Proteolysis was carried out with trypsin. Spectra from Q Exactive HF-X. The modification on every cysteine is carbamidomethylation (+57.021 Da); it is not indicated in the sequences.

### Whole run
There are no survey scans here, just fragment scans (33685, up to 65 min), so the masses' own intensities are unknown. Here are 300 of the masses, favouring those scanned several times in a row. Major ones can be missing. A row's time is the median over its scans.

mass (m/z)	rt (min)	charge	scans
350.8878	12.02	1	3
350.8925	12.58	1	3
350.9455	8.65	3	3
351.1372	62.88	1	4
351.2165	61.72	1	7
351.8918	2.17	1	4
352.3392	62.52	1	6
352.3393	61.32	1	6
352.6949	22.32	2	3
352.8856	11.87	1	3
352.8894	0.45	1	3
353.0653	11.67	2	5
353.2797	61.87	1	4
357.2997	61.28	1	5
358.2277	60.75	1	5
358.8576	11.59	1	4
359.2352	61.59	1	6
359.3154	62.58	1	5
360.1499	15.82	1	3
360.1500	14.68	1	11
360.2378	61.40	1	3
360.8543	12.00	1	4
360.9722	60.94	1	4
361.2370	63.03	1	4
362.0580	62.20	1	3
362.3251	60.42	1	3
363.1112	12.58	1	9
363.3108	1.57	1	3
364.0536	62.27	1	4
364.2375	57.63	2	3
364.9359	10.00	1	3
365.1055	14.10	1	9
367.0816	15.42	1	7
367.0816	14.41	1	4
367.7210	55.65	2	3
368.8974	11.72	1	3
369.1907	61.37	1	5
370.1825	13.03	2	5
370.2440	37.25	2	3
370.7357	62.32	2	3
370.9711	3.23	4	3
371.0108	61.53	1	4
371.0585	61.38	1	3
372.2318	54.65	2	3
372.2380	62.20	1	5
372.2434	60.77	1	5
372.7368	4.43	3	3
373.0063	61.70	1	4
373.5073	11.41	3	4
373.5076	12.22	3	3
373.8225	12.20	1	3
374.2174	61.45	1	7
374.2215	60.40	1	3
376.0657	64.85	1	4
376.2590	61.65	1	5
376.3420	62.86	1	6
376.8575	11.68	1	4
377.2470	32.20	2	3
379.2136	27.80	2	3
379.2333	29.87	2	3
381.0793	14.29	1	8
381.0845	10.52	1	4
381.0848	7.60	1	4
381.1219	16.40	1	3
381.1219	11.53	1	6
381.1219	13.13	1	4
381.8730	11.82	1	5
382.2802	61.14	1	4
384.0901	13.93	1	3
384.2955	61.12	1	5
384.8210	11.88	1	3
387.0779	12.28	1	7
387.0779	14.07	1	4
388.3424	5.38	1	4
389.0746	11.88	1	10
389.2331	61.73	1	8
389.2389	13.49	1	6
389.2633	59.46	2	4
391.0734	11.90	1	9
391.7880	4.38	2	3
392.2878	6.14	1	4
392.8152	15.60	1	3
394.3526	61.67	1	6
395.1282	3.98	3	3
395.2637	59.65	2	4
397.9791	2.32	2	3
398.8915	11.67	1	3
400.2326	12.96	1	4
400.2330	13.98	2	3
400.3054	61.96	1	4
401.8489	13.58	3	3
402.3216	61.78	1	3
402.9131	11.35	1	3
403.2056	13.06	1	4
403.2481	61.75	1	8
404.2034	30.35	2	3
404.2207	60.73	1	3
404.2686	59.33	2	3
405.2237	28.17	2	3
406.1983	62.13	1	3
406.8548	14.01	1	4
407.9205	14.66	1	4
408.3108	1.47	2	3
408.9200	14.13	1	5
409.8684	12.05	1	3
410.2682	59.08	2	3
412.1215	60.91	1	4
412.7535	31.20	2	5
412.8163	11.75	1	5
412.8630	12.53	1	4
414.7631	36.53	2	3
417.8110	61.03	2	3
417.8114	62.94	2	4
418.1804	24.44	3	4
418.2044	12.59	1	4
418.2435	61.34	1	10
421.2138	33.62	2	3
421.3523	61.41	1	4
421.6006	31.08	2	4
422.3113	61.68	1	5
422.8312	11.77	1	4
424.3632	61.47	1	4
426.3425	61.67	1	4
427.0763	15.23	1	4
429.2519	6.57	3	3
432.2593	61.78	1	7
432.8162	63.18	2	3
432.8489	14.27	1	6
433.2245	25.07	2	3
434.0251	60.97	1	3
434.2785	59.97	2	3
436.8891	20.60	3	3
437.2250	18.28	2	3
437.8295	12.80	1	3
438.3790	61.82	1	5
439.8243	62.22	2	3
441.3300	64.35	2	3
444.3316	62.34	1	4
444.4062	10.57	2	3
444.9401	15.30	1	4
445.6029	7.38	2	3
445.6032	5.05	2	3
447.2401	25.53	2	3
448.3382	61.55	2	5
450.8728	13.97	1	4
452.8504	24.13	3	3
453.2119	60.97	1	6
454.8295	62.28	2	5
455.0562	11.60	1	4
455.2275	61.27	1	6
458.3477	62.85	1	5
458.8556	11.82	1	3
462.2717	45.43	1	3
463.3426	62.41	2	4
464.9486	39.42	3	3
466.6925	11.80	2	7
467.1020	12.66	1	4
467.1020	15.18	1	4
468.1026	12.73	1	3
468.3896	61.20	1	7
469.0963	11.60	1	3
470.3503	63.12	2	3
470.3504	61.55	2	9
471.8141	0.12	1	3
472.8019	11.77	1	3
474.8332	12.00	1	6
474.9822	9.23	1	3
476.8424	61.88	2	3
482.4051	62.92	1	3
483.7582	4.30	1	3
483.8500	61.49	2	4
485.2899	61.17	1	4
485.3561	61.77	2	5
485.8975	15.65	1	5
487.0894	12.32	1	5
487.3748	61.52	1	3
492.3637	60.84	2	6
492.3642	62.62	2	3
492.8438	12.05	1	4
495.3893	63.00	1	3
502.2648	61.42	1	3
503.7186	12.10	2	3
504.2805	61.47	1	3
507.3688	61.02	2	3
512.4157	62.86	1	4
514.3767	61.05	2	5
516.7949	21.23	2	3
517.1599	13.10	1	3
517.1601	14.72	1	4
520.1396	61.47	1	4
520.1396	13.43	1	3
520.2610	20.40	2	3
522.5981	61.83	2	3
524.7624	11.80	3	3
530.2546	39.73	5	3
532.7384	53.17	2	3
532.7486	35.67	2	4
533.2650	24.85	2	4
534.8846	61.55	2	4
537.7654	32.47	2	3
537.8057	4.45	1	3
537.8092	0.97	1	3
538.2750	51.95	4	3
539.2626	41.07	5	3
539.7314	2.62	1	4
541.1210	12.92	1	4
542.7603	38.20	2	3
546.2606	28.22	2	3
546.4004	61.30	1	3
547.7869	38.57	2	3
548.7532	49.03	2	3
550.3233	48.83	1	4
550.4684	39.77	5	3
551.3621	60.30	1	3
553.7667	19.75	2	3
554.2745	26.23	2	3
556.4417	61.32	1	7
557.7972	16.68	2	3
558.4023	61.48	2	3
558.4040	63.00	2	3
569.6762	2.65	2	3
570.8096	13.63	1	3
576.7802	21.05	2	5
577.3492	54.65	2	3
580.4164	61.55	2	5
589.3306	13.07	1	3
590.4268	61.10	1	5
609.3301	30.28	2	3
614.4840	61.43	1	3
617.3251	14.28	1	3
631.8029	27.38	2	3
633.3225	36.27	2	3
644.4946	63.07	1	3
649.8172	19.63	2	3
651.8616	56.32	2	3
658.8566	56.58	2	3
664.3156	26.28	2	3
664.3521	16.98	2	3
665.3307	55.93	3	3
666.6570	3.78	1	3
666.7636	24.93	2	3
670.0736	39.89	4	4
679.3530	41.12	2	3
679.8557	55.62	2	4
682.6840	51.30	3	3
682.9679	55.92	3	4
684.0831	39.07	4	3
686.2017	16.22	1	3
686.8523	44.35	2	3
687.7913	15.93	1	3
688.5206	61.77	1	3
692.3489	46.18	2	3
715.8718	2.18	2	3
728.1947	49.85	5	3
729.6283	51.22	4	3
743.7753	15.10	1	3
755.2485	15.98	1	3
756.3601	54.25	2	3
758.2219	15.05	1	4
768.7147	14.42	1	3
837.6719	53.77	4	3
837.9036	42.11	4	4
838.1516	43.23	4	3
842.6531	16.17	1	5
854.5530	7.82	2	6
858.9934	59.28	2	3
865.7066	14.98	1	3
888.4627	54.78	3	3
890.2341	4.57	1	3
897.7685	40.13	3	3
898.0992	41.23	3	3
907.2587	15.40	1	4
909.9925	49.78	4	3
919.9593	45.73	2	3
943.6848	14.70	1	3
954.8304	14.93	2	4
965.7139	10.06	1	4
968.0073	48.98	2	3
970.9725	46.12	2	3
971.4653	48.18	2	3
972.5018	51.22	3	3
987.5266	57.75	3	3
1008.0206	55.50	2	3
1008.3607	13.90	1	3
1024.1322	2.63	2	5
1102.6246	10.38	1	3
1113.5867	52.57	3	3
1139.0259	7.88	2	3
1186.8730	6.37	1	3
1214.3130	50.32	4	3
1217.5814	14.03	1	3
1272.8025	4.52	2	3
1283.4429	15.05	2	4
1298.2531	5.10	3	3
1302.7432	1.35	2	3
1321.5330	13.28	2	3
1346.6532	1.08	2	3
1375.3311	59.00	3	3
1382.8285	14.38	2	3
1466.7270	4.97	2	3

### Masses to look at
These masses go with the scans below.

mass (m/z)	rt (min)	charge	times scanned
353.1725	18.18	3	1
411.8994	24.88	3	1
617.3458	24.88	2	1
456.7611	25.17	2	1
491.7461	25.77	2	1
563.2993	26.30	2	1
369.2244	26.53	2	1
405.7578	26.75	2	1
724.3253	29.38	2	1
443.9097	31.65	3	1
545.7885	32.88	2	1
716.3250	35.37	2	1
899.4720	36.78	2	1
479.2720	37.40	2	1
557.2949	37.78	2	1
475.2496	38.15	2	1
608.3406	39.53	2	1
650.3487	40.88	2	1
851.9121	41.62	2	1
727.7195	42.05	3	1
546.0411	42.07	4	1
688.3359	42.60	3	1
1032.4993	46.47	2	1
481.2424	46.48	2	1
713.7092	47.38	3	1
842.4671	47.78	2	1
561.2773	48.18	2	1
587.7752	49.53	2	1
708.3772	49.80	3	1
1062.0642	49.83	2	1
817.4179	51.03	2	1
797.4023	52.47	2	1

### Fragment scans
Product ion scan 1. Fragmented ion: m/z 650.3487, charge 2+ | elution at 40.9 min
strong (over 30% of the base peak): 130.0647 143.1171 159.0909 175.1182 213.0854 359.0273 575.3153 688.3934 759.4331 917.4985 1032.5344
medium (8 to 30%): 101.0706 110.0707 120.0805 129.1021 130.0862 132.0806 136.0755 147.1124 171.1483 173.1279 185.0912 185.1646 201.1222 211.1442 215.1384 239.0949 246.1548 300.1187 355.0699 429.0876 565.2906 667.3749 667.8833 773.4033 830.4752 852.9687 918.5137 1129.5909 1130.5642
Proposed peptide: AVPDSAALSELAR, probability 99%
Peak annotations: 175.1182 = y1, 246.1548 = y2, 575.3153 = y5, 688.3934 = y6, 759.4331 = y7, 830.4752 = y8, 917.4985 = y9, 1032.5344 = y10, 1129.5909 = y11, 565.2906 = y11 2+, 143.1171 = a2, 300.1187 = PDS internal

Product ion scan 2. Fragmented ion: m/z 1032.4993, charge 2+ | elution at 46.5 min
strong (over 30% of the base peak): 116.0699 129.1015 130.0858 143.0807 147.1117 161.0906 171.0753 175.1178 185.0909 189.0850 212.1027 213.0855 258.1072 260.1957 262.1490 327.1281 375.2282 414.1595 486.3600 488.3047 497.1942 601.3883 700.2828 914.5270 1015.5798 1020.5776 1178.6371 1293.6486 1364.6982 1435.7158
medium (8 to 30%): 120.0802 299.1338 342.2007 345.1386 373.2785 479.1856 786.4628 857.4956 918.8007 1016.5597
Proposed peptide: DPNSTNAADYTGAANDLLLK, probability 99%
Peak annotations: 147.1117 = y1, 260.1957 = y2, 373.2785 = y3, 486.3600 = y4, 601.3883 = y5, 786.4628 = y7, 857.4956 = y8, 914.5270 = y9, 1015.5798 = y10, 1178.6371 = y11, 1293.6486 = y12, 1364.6982 = y13, 1435.7158 = y14, 213.0855 = b2, 327.1281 = b3, 414.1595 = b4, 700.2828 = b7, 129.1015 = y1-H2O, 130.0858 = y1-NH3, 497.1942 = b5-H2O, 185.0909 = a2, 299.1338 = a3, 143.0807 = AA internal, 161.0906 = ST-CO internal, 171.0753 = ST-H2O internal, 189.0850 = ST internal, 212.1027 = PN internal, 258.1072 = AAD internal, 342.2007 = DLL internal

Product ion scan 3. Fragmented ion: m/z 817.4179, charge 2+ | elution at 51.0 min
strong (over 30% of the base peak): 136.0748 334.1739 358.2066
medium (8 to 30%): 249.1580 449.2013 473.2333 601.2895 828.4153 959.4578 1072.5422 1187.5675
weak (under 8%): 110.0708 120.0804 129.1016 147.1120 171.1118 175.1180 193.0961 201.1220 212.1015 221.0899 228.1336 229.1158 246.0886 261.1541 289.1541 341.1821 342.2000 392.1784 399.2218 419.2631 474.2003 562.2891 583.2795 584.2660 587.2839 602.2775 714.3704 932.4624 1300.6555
Proposed peptide: LGYIDLMNIQDPNK, probability 99%
Peak annotations: 147.1120 = y1, 261.1541 = y2, 358.2066 = y3, 473.2333 = y4, 601.2895 = y5, 714.3704 = y6, 828.4153 = y7, 959.4578 = y8, 1072.5422 = y9, 1187.5675 = y10, 1300.6555 = y11, 171.1118 = b2, 334.1739 = b3, 562.2891 = b5, 129.1016 = y1-H2O, 341.1821 = y3-NH3, 583.2795 = y5-H2O, 584.2660 = y5-NH3, 193.0961 = GY-CO internal, 201.1220 = ID-CO internal, 212.1015 = PN internal, 221.0899 = GY internal, 228.1336 = NI internal, 229.1158 = ID internal, 246.0886 = MN internal, 342.2000 = IDL internal, 392.1784 = YID internal, 449.2013 = GYID internal, 474.2003 = DLMN internal, 136.0748 = immonium Y

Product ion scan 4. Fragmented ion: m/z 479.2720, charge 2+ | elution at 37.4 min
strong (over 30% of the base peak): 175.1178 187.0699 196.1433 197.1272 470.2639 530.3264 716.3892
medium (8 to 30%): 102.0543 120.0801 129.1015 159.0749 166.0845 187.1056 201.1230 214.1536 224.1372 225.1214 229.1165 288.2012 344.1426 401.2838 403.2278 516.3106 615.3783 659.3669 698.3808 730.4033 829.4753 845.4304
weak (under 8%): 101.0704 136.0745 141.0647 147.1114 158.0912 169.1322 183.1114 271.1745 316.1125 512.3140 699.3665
Proposed peptide: QLGEELLR, probability 99%
Peak annotations: 175.1178 = y1, 288.2012 = y2, 401.2838 = y3, 530.3264 = y4, 659.3669 = y5, 716.3892 = y6, 829.4753 = y7, 158.0912 = y1-NH3, 512.3140 = y4-H2O, 698.3808 = y6-H2O, 699.3665 = y6-NH3, 224.1372 = b2-H2O, 225.1214 = b2-NH3, 101.0704 = a1, 214.1536 = a2, 271.1745 = a3, 470.2639 = precursor-H2O 2+, 159.0749 = GE-CO internal, 187.0699 = GE internal, 316.1125 = GEE internal, 102.0543 = immonium E

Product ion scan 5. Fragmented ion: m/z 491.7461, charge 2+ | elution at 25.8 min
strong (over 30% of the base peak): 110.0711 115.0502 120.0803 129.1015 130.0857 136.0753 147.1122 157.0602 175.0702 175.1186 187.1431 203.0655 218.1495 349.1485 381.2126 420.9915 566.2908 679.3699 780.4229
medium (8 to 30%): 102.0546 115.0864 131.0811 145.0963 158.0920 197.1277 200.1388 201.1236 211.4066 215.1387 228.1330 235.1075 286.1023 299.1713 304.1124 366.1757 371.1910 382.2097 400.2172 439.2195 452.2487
Proposed peptide: SDTLNAYAK, probability 99%
Peak annotations: 147.1122 = y1, 218.1495 = y2, 381.2126 = y3, 452.2487 = y4, 566.2908 = y5, 679.3699 = y6, 780.4229 = y7, 203.0655 = b2, 304.1124 = b3, 129.1015 = y1-H2O, 130.0857 = y1-NH3, 200.1388 = y2-H2O, 201.1236 = y2-NH3, 439.2195 = y8-H2O 2+, 286.1023 = b3-H2O, 175.0702 = a2, 187.1431 = TL-CO internal, 197.1277 = TL-H2O internal, 215.1387 = TL internal, 228.1330 = LN internal, 235.1075 = AY internal, 299.1713 = LNA internal, 349.1485 = NAY internal, 400.2172 = TLNA internal, 136.0753 = immonium Y

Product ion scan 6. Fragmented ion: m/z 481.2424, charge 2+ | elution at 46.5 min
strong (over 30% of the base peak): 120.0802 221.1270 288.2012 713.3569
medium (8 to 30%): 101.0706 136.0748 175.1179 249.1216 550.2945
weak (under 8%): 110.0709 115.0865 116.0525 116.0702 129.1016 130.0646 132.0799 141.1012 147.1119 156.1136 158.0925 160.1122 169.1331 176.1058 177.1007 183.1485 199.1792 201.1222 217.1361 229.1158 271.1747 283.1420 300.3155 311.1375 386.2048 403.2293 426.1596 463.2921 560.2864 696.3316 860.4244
Proposed peptide: TFYFDIR, probability 99%
Peak annotations: 175.1179 = y1, 288.2012 = y2, 403.2293 = y3, 550.2945 = y4, 713.3569 = y5, 860.4244 = y6, 249.1216 = b2, 158.0925 = y1-NH3, 271.1747 = y2-NH3, 386.2048 = y3-NH3, 696.3316 = y5-NH3, 221.1270 = a2, 201.1222 = DI-CO internal, 229.1158 = DI internal, 283.1420 = FY-CO internal, 311.1375 = FY internal, 426.1596 = YFD internal, 120.0802 = immonium F, 136.0748 = immonium Y

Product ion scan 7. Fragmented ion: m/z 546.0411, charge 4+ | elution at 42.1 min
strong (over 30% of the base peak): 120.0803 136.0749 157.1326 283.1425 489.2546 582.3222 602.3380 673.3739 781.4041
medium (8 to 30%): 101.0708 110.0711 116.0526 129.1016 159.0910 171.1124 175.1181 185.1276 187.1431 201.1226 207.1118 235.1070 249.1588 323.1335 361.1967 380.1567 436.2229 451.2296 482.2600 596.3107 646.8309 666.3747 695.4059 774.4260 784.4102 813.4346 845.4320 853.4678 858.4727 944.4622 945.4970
Proposed peptide: ALEHKPFDLGTTPTAIQWR, probability 90%
Peak annotations: 175.1181 = y1, 361.1967 = y2, 489.2546 = y3, 602.3380 = y4, 673.3739 = y5, 774.4260 = y6, 185.1276 = b2, 451.2296 = b4, 853.4678 = y7-H2O, 596.3107 = b11-H2O 2+, 646.8309 = b12-H2O 2+, 781.4041 = b15-H2O 2+, 157.1326 = a2, 171.1124 = LG internal, 101.0708 = immonium Q, 110.0711 = immonium H, 120.0803 = immonium F, 159.0910 = immonium W

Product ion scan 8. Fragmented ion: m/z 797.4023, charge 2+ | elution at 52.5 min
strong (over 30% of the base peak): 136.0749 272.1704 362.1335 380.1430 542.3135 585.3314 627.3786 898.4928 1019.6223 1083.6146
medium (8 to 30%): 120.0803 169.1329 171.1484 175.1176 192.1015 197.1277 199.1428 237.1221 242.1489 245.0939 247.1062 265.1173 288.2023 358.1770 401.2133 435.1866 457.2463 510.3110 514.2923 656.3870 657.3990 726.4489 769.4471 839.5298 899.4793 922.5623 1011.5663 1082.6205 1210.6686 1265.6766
Proposed peptide: YTDMPM[Oxidation]LVLLEPR, probability 99%
Peak annotations: 175.1176 = y1, 272.1704 = y2, 401.2133 = y3, 514.2923 = y4, 627.3786 = y5, 726.4489 = y6, 839.5298 = y7, 1083.6146 = y9, 542.3135 = y9 2+, 265.1173 = b2, 380.1430 = b3, 922.5623 = y8-CH4SO, 1019.6223 = y9-CH4SO, 510.3110 = y9-CH4SO 2+, 1265.6766 = y11-CH4SO, 247.1062 = b2-H2O, 362.1335 = b3-H2O, 237.1221 = a2, 245.0939 = PM[Oxidation] internal, 358.1770 = PM[Oxidation]L internal, 457.2463 = PM[Oxidation]LV internal, 136.0749 = immonium Y
Apparently also in the isolation window: AAIQQAIEALPAELR (2+), giving 288.2023 = y2, 585.3314 = y5, 769.4471 = y7, 898.4928 = y8, 1082.6205 = y10, 1210.6686 = y11

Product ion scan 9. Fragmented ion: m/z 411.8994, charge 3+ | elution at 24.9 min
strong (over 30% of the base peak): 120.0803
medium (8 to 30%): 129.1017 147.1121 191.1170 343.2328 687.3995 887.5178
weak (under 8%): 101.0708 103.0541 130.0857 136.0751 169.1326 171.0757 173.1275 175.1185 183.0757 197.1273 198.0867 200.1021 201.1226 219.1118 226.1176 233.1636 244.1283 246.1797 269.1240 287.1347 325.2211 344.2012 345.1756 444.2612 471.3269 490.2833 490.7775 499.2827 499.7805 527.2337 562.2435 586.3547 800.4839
Proposed peptide: FAQSLTDKPVK, probability 99%
Peak annotations: 147.1121 = y1, 246.1797 = y2, 343.2328 = y3, 471.3269 = y4, 586.3547 = y5, 687.3995 = y6, 344.2012 = y6 2+, 800.4839 = y7, 887.5178 = y8, 444.2612 = y8 2+, 219.1118 = b2, 129.1017 = y1-H2O, 130.0857 = y1-NH3, 325.2211 = y3-H2O, 499.2827 = y9-H2O 2+, 499.7805 = y9-NH3 2+, 191.1170 = a2, 169.1326 = PV-CO internal, 173.1275 = SL-CO internal, 197.1273 = PV internal, 200.1021 = AQ internal, 201.1226 = SL internal, 244.1283 = DK internal, 269.1240 = AQS-H2O internal, 287.1347 = AQS internal, 345.1756 = TDK internal, 101.0708 = immonium Q, 120.0803 = immonium F

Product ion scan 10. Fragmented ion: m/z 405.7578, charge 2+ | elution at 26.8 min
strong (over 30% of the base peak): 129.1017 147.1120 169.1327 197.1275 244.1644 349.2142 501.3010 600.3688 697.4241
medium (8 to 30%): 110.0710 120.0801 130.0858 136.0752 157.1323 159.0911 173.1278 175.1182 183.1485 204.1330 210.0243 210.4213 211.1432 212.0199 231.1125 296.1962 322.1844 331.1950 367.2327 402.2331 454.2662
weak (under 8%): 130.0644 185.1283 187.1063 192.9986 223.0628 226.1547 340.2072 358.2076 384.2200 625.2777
Proposed peptide: IPVVASPK, probability 99%
Peak annotations: 147.1120 = y1, 244.1644 = y2, 331.1950 = y3, 402.2331 = y4, 501.3010 = y5, 600.3688 = y6, 697.4241 = y7, 349.2142 = y7 2+, 211.1432 = b2, 129.1017 = y1-H2O, 130.0858 = y1-NH3, 226.1547 = y2-H2O, 384.2200 = y4-H2O, 340.2072 = y7-H2O 2+, 183.1485 = a2, 169.1327 = PV-CO internal, 197.1275 = PV internal, 296.1962 = PVV internal, 367.2327 = PVVA internal, 454.2662 = PVVAS internal

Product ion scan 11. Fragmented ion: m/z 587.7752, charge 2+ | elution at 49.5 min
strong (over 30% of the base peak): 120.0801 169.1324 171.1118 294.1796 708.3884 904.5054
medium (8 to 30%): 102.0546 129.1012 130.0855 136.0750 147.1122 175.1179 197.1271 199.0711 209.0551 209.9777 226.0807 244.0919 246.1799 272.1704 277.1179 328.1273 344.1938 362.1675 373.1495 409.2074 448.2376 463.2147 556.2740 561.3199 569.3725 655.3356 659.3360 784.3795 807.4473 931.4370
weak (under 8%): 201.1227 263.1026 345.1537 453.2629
Proposed peptide: ENFEVFDFK, probability 99%
Peak annotations: 147.1122 = y1, 294.1796 = y2, 409.2074 = y3, 556.2740 = y4, 655.3356 = y5, 784.3795 = y6, 244.0919 = b2, 129.1012 = y1-H2O, 130.0855 = y1-NH3, 226.0807 = b2-H2O, 373.1495 = b3-H2O, 102.0546 = a1, 362.1675 = VFD internal, 120.0801 = immonium F
Apparently also in the isolation window: IGVPVFLSDVK (2+), giving 171.1118 = b2, 246.1799 = y2, 448.2376 = y4, 561.3199 = y5, 708.3884 = y6, 904.5054 = y8

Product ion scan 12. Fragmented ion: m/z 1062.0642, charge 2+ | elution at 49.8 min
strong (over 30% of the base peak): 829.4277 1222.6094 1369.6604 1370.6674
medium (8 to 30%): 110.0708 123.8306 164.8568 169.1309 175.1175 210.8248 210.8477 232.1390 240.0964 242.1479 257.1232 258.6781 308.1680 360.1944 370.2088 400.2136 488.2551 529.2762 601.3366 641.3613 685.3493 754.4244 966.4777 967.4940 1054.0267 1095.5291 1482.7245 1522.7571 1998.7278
Proposed peptide: SAIQQLLFGAQHPMLQQGR, probability 99%
Peak annotations: 175.1175 = y1, 232.1390 = y2, 360.1944 = y3, 488.2551 = y4, 601.3366 = y5, 829.4277 = y7, 966.4777 = y8, 1222.6094 = y11, 1369.6604 = y12, 685.3493 = y12 2+, 1482.7245 = y13, 400.2136 = b4, 641.3613 = b6, 754.4244 = b7, 1522.7571 = b14, 242.1479 = IQ internal, 257.1232 = QQ internal, 110.0708 = immonium H, 1370.6674 = y12 13C

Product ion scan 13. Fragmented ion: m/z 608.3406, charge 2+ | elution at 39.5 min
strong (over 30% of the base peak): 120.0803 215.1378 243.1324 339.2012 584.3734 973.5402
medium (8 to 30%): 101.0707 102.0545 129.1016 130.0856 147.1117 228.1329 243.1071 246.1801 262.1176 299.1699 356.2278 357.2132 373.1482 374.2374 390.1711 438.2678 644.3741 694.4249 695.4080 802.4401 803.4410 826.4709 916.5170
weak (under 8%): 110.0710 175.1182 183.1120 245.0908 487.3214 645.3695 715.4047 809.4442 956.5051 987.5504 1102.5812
Proposed peptide: LEFNQPLQVK, probability 99%
Peak annotations: 147.1117 = y1, 246.1801 = y2, 374.2374 = y3, 487.3214 = y4, 584.3734 = y5, 826.4709 = y7, 973.5402 = y8, 1102.5812 = y9, 243.1324 = b2, 129.1016 = y1-H2O, 130.0856 = y1-NH3, 356.2278 = y3-H2O, 357.2132 = y3-NH3, 695.4080 = y6-NH3, 809.4442 = y7-NH3, 956.5051 = y8-NH3, 215.1378 = a2, 228.1329 = QV internal, 243.1071 = NQ internal, 262.1176 = FN internal, 339.2012 = QPL internal, 438.2678 = PLQV internal, 101.0707 = immonium Q, 102.0545 = immonium E, 120.0803 = immonium F

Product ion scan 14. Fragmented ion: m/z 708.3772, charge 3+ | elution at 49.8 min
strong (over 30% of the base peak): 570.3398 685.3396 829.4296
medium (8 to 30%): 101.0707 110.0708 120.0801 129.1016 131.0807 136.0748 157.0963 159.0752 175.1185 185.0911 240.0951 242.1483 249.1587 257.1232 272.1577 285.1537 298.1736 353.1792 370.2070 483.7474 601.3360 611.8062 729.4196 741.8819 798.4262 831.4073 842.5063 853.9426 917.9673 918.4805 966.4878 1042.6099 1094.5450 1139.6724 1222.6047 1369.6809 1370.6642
The same neutral mass as scan 12, at another charge and at about the same time. Shared peaks include scan 12's y1, y5, y7, y8, y11, y12 and y12 2+.
Proposed peptide: SAIQQLLFGAQHPMLQQGR, probability 99%
Peak annotations: 175.1185 = y1, 601.3360 = y5, 829.4296 = y7, 966.4878 = y8, 483.7474 = y8 2+, 1094.5450 = y9, 1222.6047 = y11, 611.8062 = y11 2+, 1369.6809 = y12, 685.3396 = y12 2+, 741.8819 = y13 2+, 798.4262 = y14 2+, 159.0752 = b2, 272.1577 = b3, 853.9426 = y15-NH3 2+, 917.9673 = y16-NH3 2+, 131.0807 = a2, 242.1483 = IQ internal, 257.1232 = QQ internal, 370.2070 = IQQ internal, 101.0707 = immonium Q, 110.0708 = immonium H, 120.0801 = immonium F

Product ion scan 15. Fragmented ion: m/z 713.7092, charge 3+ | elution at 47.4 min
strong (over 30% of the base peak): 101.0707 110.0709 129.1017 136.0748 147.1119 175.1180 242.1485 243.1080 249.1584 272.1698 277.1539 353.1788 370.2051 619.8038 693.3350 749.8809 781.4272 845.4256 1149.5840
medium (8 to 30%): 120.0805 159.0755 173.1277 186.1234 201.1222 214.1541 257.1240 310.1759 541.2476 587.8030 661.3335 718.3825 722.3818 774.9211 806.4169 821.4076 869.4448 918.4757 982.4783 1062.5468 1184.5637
Compared with scan 12, the neutral mass is about 15.99 Da heavier. Shared peaks include that scan's y1. Moved by the same mass, divided by the ion's charge: that scan's y7 to 845.4256, y8 to 982.4783, y12 2+ to 693.3350.
Proposed peptide: SAIQQLLFGAQHPM[Oxidation]LQQGR, probability 90%
Peak annotations: 175.1180 = y1, 845.4256 = y7, 982.4783 = y8, 619.8038 = y11 2+, 693.3350 = y12 2+, 749.8809 = y13 2+, 806.4169 = y14 2+, 159.0755 = b2, 781.4272 = y7-CH4SO, 587.8030 = y11-CH4SO 2+, 661.3335 = y12-CH4SO 2+, 257.1240 = GAQ internal, 370.2051 = IQQ internal, 101.0707 = immonium Q, 110.0709 = immonium H, 120.0805 = immonium F

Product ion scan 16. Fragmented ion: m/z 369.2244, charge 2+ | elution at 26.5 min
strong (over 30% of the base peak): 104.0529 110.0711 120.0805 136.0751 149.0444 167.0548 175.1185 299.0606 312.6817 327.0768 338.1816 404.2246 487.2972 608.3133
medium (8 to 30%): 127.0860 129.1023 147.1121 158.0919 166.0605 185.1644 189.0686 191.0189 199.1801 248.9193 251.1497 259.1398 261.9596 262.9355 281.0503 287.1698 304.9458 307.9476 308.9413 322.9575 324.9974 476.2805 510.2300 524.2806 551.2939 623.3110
Proposed peptide: no reliable match

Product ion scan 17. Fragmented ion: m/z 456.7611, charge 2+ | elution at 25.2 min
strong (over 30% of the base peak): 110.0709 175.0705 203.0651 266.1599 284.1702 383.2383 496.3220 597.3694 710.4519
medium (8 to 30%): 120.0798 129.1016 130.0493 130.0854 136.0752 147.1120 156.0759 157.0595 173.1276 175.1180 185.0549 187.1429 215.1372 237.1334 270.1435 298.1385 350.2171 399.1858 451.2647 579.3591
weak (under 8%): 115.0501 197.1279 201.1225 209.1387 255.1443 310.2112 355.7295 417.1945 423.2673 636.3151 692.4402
Proposed peptide: DSLTIVHK, probability 99%
Peak annotations: 147.1120 = y1, 284.1702 = y2, 383.2383 = y3, 496.3220 = y4, 597.3694 = y5, 710.4519 = y6, 355.7295 = y6 2+, 203.0651 = b2, 417.1945 = b4, 129.1016 = y1-H2O, 130.0854 = y1-NH3, 266.1599 = y2-H2O, 579.3591 = y5-H2O, 692.4402 = y6-H2O, 185.0549 = b2-H2O, 298.1385 = b3-H2O, 399.1858 = b4-H2O, 175.0705 = a2, 173.1276 = SL-CO internal, 187.1429 = LT-CO internal, 197.1279 = LT-H2O internal, 201.1225 = SL internal, 209.1387 = VH-CO internal, 215.1372 = LT internal, 237.1334 = VH internal, 350.2171 = IVH internal, 451.2647 = TIVH internal, 110.0709 = immonium H

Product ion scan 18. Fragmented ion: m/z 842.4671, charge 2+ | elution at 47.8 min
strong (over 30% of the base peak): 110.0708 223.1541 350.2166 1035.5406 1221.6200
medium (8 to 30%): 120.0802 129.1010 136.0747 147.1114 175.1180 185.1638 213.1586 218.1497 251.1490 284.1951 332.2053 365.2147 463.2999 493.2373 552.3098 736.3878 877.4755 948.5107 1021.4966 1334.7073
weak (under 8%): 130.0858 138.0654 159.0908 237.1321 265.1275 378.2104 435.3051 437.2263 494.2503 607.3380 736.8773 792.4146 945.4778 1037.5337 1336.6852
Proposed peptide: LVHIWSAPVEYLTR, probability 99%
Peak annotations: 175.1180 = y1, 552.3098 = y4, 877.4755 = y7, 948.5107 = y8, 1035.5406 = y9, 1221.6200 = y10, 1334.7073 = y11, 736.3878 = y12 2+, 213.1586 = b2, 350.2166 = b3, 463.2999 = b4, 332.2053 = b3-H2O, 185.1638 = a2, 435.3051 = a4, 223.1541 = HI-CO internal, 237.1321 = VH internal, 251.1490 = HI internal, 437.2263 = HIW internal, 110.0708 = immonium H, 136.0747 = immonium Y, 159.0908 = immonium W

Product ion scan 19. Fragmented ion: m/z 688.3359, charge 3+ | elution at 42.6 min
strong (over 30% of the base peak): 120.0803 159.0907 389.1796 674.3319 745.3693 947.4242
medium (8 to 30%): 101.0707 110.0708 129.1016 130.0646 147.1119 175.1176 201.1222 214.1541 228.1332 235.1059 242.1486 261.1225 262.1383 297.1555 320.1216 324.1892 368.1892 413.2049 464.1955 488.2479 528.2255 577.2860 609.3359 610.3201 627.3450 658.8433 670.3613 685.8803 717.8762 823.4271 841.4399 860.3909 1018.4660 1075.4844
Proposed peptide: QIVANTVDFGASDAPLSDDK, probability 99%
Peak annotations: 147.1119 = y1, 262.1383 = y2, 464.1955 = y4, 577.2860 = y5, 674.3319 = y6, 745.3693 = y7, 860.3909 = y8, 947.4242 = y9, 1018.4660 = y10, 1075.4844 = y11, 242.1486 = b2, 627.3450 = b6, 841.4399 = b8, 129.1016 = y1-H2O, 324.1892 = b3-NH3, 609.3359 = b6-H2O, 610.3201 = b6-NH3, 823.4271 = b8-H2O, 101.0707 = a1, 214.1541 = a2, 201.1222 = TV internal, 320.1216 = DFG internal, 528.2255 = PLSDD internal, 120.0803 = immonium F

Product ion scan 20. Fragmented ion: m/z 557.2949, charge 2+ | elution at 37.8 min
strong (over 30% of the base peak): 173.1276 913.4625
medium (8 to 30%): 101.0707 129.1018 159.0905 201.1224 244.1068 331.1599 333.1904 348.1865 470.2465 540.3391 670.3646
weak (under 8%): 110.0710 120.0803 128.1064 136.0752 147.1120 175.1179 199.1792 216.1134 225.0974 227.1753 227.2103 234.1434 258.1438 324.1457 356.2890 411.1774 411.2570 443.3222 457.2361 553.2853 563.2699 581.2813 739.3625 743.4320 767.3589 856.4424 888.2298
Proposed peptide: TVGWISHWK, probability 99%
Peak annotations: 147.1120 = y1, 333.1904 = y2, 470.2465 = y3, 670.3646 = y5, 856.4424 = y6, 913.4625 = y7, 457.2361 = y7 2+, 201.1224 = b2, 258.1438 = b3, 129.1018 = y1-H2O, 173.1276 = a2, 216.1134 = GW-CO internal, 225.0974 = SH internal, 244.1068 = GW internal, 324.1457 = HW internal, 411.1774 = SHW internal, 110.0710 = immonium H, 159.0905 = immonium W

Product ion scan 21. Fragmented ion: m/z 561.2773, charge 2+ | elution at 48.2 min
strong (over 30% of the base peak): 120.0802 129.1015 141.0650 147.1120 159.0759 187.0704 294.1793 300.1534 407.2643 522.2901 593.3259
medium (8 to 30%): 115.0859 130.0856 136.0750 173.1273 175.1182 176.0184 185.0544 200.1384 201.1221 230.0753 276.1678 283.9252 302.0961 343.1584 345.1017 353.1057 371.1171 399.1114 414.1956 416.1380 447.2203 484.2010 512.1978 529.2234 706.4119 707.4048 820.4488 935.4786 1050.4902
Proposed peptide: ADDNIADIFK, probability 99%
Peak annotations: 147.1120 = y1, 294.1793 = y2, 407.2643 = y3, 522.2901 = y4, 593.3259 = y5, 706.4119 = y6, 820.4488 = y7, 935.4786 = y8, 187.0704 = b2, 302.0961 = b3, 416.1380 = b4, 529.2234 = b5, 129.1015 = y1-H2O, 130.0856 = y1-NH3, 276.1678 = y2-H2O, 399.1114 = b4-NH3, 512.1978 = b5-NH3, 159.0759 = a2, 230.0753 = DN internal, 300.1534 = IAD internal, 343.1584 = DNI internal, 345.1017 = DDN internal, 414.1956 = DNIA internal, 447.2203 = ADIF internal, 120.0802 = immonium F

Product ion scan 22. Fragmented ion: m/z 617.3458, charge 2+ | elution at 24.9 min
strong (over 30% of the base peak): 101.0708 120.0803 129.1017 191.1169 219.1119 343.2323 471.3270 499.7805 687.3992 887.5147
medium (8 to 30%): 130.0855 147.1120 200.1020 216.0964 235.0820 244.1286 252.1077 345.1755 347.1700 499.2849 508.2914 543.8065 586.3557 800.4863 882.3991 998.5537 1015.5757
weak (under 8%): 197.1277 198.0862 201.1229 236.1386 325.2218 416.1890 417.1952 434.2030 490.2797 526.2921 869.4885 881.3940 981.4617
The same neutral mass as scan 9, at another charge and at about the same time. The peaks in common include scan 9's b2, y1, y3, y4, y5, y6, y7 and y8.
Proposed peptide: FAQSLTDKPVK, probability 99%
Peak annotations: 147.1120 = y1, 343.2323 = y3, 471.3270 = y4, 586.3557 = y5, 687.3992 = y6, 800.4863 = y7, 887.5147 = y8, 1015.5757 = y9, 508.2914 = y9 2+, 543.8065 = y10 2+, 219.1119 = b2, 347.1700 = b3, 434.2030 = b4, 129.1017 = y1-H2O, 130.0855 = y1-NH3, 325.2218 = y3-H2O, 998.5537 = y9-NH3, 499.2849 = y9-H2O 2+, 499.7805 = y9-NH3 2+, 416.1890 = b4-H2O, 191.1169 = a2, 197.1277 = PV internal, 198.0862 = QS-H2O internal, 200.1020 = AQ internal, 201.1229 = SL internal, 216.0964 = QS internal, 244.1286 = DK internal, 345.1755 = TDK internal, 417.1952 = SLTD internal, 101.0708 = immonium Q, 120.0803 = immonium F

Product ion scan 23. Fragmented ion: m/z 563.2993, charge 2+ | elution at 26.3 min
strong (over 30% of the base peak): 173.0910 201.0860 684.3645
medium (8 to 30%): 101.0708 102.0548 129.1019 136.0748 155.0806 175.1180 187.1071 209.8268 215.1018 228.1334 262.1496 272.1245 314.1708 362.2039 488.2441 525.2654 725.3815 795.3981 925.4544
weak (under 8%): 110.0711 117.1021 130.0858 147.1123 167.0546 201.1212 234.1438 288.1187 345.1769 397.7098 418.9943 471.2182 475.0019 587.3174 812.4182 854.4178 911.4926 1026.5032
Proposed peptide: VDVQPVPESR, probability 99%
Peak annotations: 175.1180 = y1, 262.1496 = y2, 488.2441 = y4, 587.3174 = y5, 684.3645 = y6, 812.4182 = y7, 911.4926 = y8, 215.1018 = b2, 314.1708 = b3, 471.2182 = y4-NH3, 795.3981 = y7-NH3, 397.7098 = y7-H2O 2+, 187.1071 = a2, 228.1334 = VQ internal, 101.0708 = immonium Q, 102.0548 = immonium E
Apparently also in the isolation window: AEAESLYQSK (2+), giving 147.1123 = y1, 201.0860 = b2, 234.1438 = y2, 272.1245 = b3, 362.2039 = y3, 525.2654 = y4, 725.3815 = y6, 854.4178 = y7, 925.4544 = y8

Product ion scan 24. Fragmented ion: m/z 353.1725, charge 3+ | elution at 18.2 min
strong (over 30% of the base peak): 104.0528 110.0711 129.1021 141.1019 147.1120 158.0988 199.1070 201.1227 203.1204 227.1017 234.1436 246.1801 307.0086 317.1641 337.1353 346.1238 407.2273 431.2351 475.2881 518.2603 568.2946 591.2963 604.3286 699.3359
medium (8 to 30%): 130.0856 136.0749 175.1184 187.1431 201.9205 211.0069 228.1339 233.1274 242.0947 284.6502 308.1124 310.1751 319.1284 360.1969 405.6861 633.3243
Proposed peptide: MVQMHANAR, probability 99%
Peak annotations: 175.1184 = y1, 360.1969 = y3, 431.2351 = y4, 568.2946 = y5, 284.6502 = y5 2+, 699.3359 = y6, 405.6861 = y7-NH3 2+, 203.1204 = a2, 104.0528 = immonium M, 110.0711 = immonium H

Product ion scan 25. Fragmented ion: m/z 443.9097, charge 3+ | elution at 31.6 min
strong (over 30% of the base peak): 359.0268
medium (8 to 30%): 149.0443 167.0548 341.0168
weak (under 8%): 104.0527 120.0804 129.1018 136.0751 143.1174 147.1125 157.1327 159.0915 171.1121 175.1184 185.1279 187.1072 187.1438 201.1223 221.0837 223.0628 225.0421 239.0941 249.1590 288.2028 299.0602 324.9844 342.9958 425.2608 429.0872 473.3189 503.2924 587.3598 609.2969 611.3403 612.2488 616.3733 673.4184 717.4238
Proposed peptide: QSVEADINGLRK, probability 90%
Peak annotations: 147.1125 = y1, 473.3189 = y4, 587.3598 = y5, 129.1018 = y1-H2O

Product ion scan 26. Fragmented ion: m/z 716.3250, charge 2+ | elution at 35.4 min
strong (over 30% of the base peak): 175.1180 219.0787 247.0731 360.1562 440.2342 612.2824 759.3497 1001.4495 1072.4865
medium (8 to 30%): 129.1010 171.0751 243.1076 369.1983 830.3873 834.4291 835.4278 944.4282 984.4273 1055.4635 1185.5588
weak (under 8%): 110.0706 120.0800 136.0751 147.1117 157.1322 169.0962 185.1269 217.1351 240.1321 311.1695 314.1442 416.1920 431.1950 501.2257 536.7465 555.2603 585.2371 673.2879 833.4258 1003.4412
Proposed peptide: DMLAGNAFGDAGHR, probability 99%
Peak annotations: 175.1180 = y1, 369.1983 = y3, 440.2342 = y4, 555.2603 = y5, 612.2824 = y6, 759.3497 = y7, 830.3873 = y8, 944.4282 = y9, 1001.4495 = y10, 501.2257 = y10 2+, 1072.4865 = y11, 536.7465 = y11 2+, 1185.5588 = y12, 247.0731 = b2, 360.1562 = b3, 431.1950 = b4, 673.2879 = b7, 984.4273 = y10-NH3, 1055.4635 = y11-NH3, 219.0787 = a2, 157.1322 = LA-CO internal, 185.1269 = LA internal, 243.1076 = AGN internal, 314.1442 = AGNA internal, 110.0706 = immonium H, 120.0800 = immonium F

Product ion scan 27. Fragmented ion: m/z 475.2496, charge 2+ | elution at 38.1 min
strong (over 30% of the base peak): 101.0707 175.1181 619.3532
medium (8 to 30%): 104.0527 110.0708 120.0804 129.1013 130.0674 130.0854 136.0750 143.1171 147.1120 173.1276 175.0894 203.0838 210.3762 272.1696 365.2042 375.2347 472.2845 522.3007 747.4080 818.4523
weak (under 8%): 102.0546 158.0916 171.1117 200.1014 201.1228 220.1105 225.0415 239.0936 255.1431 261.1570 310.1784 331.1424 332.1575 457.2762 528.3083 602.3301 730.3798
Proposed peptide: MAQPFSLR, probability 99%
Peak annotations: 175.1181 = y1, 375.2347 = y3, 522.3007 = y4, 619.3532 = y5, 310.1784 = y5 2+, 747.4080 = y6, 818.4523 = y7, 203.0838 = b2, 331.1424 = b3, 158.0916 = y1-NH3, 602.3301 = y5-NH3, 730.3798 = y6-NH3, 365.2042 = y6-H2O 2+, 175.0894 = a2, 173.1276 = SL-CO internal, 200.1014 = AQ internal, 201.1228 = SL internal, 332.1575 = PFS internal, 101.0707 = immonium Q, 104.0527 = immonium M, 120.0804 = immonium F

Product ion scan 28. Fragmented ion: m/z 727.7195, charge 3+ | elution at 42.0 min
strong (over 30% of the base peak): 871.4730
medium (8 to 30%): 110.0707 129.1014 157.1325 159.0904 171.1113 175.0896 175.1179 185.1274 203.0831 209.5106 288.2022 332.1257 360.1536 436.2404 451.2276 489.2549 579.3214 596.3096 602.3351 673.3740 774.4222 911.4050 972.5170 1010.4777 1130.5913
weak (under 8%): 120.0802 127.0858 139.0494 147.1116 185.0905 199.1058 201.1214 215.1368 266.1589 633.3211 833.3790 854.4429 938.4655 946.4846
Same neutral mass as scan 7, at another charge and at about the same time. Shared peaks include that scan's b2, b4, y1, y3, y4, y5 and y6.
Proposed peptide: ALEHKPFDLGTTPTAIQWR, probability 99%
Peak annotations: 175.1179 = y1, 489.2549 = y3, 602.3351 = y4, 673.3740 = y5, 774.4222 = y6, 871.4730 = y7, 436.2404 = y7 2+, 972.5170 = y8, 1130.5913 = y10, 185.1274 = b2, 451.2276 = b4, 579.3214 = b5, 938.4655 = b8, 854.4429 = y7-NH3, 596.3096 = b11-H2O 2+, 157.1325 = a2, 171.1113 = LG internal, 199.1058 = TP internal, 266.1589 = HK internal, 360.1536 = PFD internal, 110.0707 = immonium H, 120.0802 = immonium F, 159.0904 = immonium W

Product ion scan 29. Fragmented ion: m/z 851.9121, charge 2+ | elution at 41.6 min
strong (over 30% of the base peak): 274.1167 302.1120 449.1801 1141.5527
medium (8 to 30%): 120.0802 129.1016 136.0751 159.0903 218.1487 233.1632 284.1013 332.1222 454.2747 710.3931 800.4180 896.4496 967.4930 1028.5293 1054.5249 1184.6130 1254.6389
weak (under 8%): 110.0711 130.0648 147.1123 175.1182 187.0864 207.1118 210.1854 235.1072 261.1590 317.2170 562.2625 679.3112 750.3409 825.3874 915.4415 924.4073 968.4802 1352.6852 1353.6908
Proposed peptide: DWFLSSAADQQHVAK, probability 99%
Peak annotations: 147.1123 = y1, 218.1487 = y2, 317.2170 = y3, 454.2747 = y4, 710.3931 = y6, 896.4496 = y8, 967.4930 = y9, 1054.5249 = y10, 1141.5527 = y11, 1254.6389 = y12, 302.1120 = b2, 449.1801 = b3, 562.2625 = b4, 129.1016 = y1-H2O, 284.1013 = b2-H2O, 274.1167 = a2, 233.1632 = FL-CO internal, 261.1590 = FL internal, 110.0711 = immonium H, 120.0802 = immonium F, 159.0903 = immonium W

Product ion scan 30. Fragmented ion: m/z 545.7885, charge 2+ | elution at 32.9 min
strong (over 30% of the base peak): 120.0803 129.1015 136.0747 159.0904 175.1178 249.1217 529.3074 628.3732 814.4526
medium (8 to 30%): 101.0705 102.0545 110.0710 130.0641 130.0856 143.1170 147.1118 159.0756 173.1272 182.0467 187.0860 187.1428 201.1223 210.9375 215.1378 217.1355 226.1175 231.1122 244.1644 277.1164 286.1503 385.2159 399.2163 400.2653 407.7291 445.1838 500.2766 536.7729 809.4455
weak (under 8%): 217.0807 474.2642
Proposed peptide: EFWVERPK, probability 99%
Peak annotations: 147.1118 = y1, 244.1644 = y2, 400.2653 = y3, 529.3074 = y4, 628.3732 = y5, 814.4526 = y6, 407.7291 = y6 2+, 277.1164 = b2, 129.1015 = y1-H2O, 130.0856 = y1-NH3, 399.2163 = y6-NH3 2+, 445.1838 = b3-H2O, 102.0545 = a1, 249.1217 = a2, 286.1503 = ER internal, 385.2159 = VER internal, 120.0803 = immonium F, 159.0904 = immonium W

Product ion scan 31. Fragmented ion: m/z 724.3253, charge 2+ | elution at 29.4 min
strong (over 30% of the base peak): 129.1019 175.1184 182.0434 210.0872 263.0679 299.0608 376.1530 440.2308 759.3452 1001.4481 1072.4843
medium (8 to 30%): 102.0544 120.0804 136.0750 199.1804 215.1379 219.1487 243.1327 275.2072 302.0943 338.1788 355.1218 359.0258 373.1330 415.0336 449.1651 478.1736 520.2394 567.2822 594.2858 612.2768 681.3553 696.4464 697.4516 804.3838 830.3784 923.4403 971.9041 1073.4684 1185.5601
Relative to scan 26, the neutral mass is about 16.00 Da heavier. Recurring here: scan 26's y1, y4, y6, y7, y8, y10, y11 and y12. Moved by the same mass: scan 26's b2 to 263.0679, b3 to 376.1530.
Proposed peptide: DM[Oxidation]LAGNAFGDAGHR, probability 99%
Peak annotations: 175.1184 = y1, 440.2308 = y4, 612.2768 = y6, 759.3452 = y7, 830.3784 = y8, 1001.4481 = y10, 1072.4843 = y11, 1185.5601 = y12, 263.0679 = b2, 376.1530 = b3, 120.0804 = immonium F

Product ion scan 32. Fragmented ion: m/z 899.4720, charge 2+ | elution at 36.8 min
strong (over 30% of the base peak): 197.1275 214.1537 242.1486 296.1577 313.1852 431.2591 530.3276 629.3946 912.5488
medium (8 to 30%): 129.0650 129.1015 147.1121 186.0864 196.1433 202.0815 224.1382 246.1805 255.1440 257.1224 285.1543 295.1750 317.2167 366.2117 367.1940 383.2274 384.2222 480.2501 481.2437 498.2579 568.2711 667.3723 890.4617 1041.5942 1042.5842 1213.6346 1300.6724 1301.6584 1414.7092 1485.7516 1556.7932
Proposed peptide: QIAANSGDEPSVVVNAVK, probability 75%; else something else, probability 25%
Peak annotations: 147.1121 = y1, 246.1805 = y2, 317.2167 = y3, 431.2591 = y4, 530.3276 = y5, 629.3946 = y6, 912.5488 = y9, 1041.5942 = y10, 1213.6346 = y12, 1300.6724 = y13, 1414.7092 = y14, 1485.7516 = y15, 1556.7932 = y16, 242.1486 = b2, 313.1852 = b3, 384.2222 = b4, 129.1015 = y1-H2O, 224.1382 = b2-H2O, 295.1750 = b3-H2O, 296.1577 = b3-NH3, 366.2117 = b4-H2O, 367.1940 = b4-NH3, 480.2501 = b5-H2O, 568.2711 = b6-NH3, 214.1537 = a2, 890.4617 = precursor-H2O 2+, 186.0864 = AN internal, 202.0815 = NS internal, 257.1224 = AAN internal, 285.1543 = VNA internal, 383.2274 = PSVV internal

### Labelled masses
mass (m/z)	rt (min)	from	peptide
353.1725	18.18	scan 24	MVQMHANAR
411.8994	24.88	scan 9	FAQSLTDKPVK
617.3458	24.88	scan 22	FAQSLTDKPVK
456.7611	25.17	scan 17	DSLTIVHK
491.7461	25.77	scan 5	SDTLNAYAK
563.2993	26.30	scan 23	VDVQPVPESR
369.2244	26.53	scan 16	no label
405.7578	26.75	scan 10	IPVVASPK
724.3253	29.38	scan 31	DM[Oxidation]LAGNAFGDAGHR
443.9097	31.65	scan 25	QSVEADINGLRK
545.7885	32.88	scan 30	EFWVERPK
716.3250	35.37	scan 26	DMLAGNAFGDAGHR
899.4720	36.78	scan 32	QIAANSGDEPSVVVNAVK (uncertain)
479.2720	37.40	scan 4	QLGEELLR
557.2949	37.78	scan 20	TVGWISHWK
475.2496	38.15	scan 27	MAQPFSLR
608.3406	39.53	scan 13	LEFNQPLQVK
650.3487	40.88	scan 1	AVPDSAALSELAR
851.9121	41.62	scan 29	DWFLSSAADQQHVAK
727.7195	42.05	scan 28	ALEHKPFDLGTTPTAIQWR
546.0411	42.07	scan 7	ALEHKPFDLGTTPTAIQWR
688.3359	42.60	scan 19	QIVANTVDFGASDAPLSDDK
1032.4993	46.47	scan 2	DPNSTNAADYTGAANDLLLK
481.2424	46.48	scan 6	TFYFDIR
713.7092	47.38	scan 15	SAIQQLLFGAQHPM[Oxidation]LQQGR
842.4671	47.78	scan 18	LVHIWSAPVEYLTR
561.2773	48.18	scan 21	ADDNIADIFK
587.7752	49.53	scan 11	ENFEVFDFK
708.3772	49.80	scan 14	SAIQQLLFGAQHPMLQQGR
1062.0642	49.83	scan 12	SAIQQLLFGAQHPMLQQGR
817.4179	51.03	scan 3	LGYIDLMNIQDPNK
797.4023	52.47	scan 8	YTDMPM[Oxidation]LVLLEPR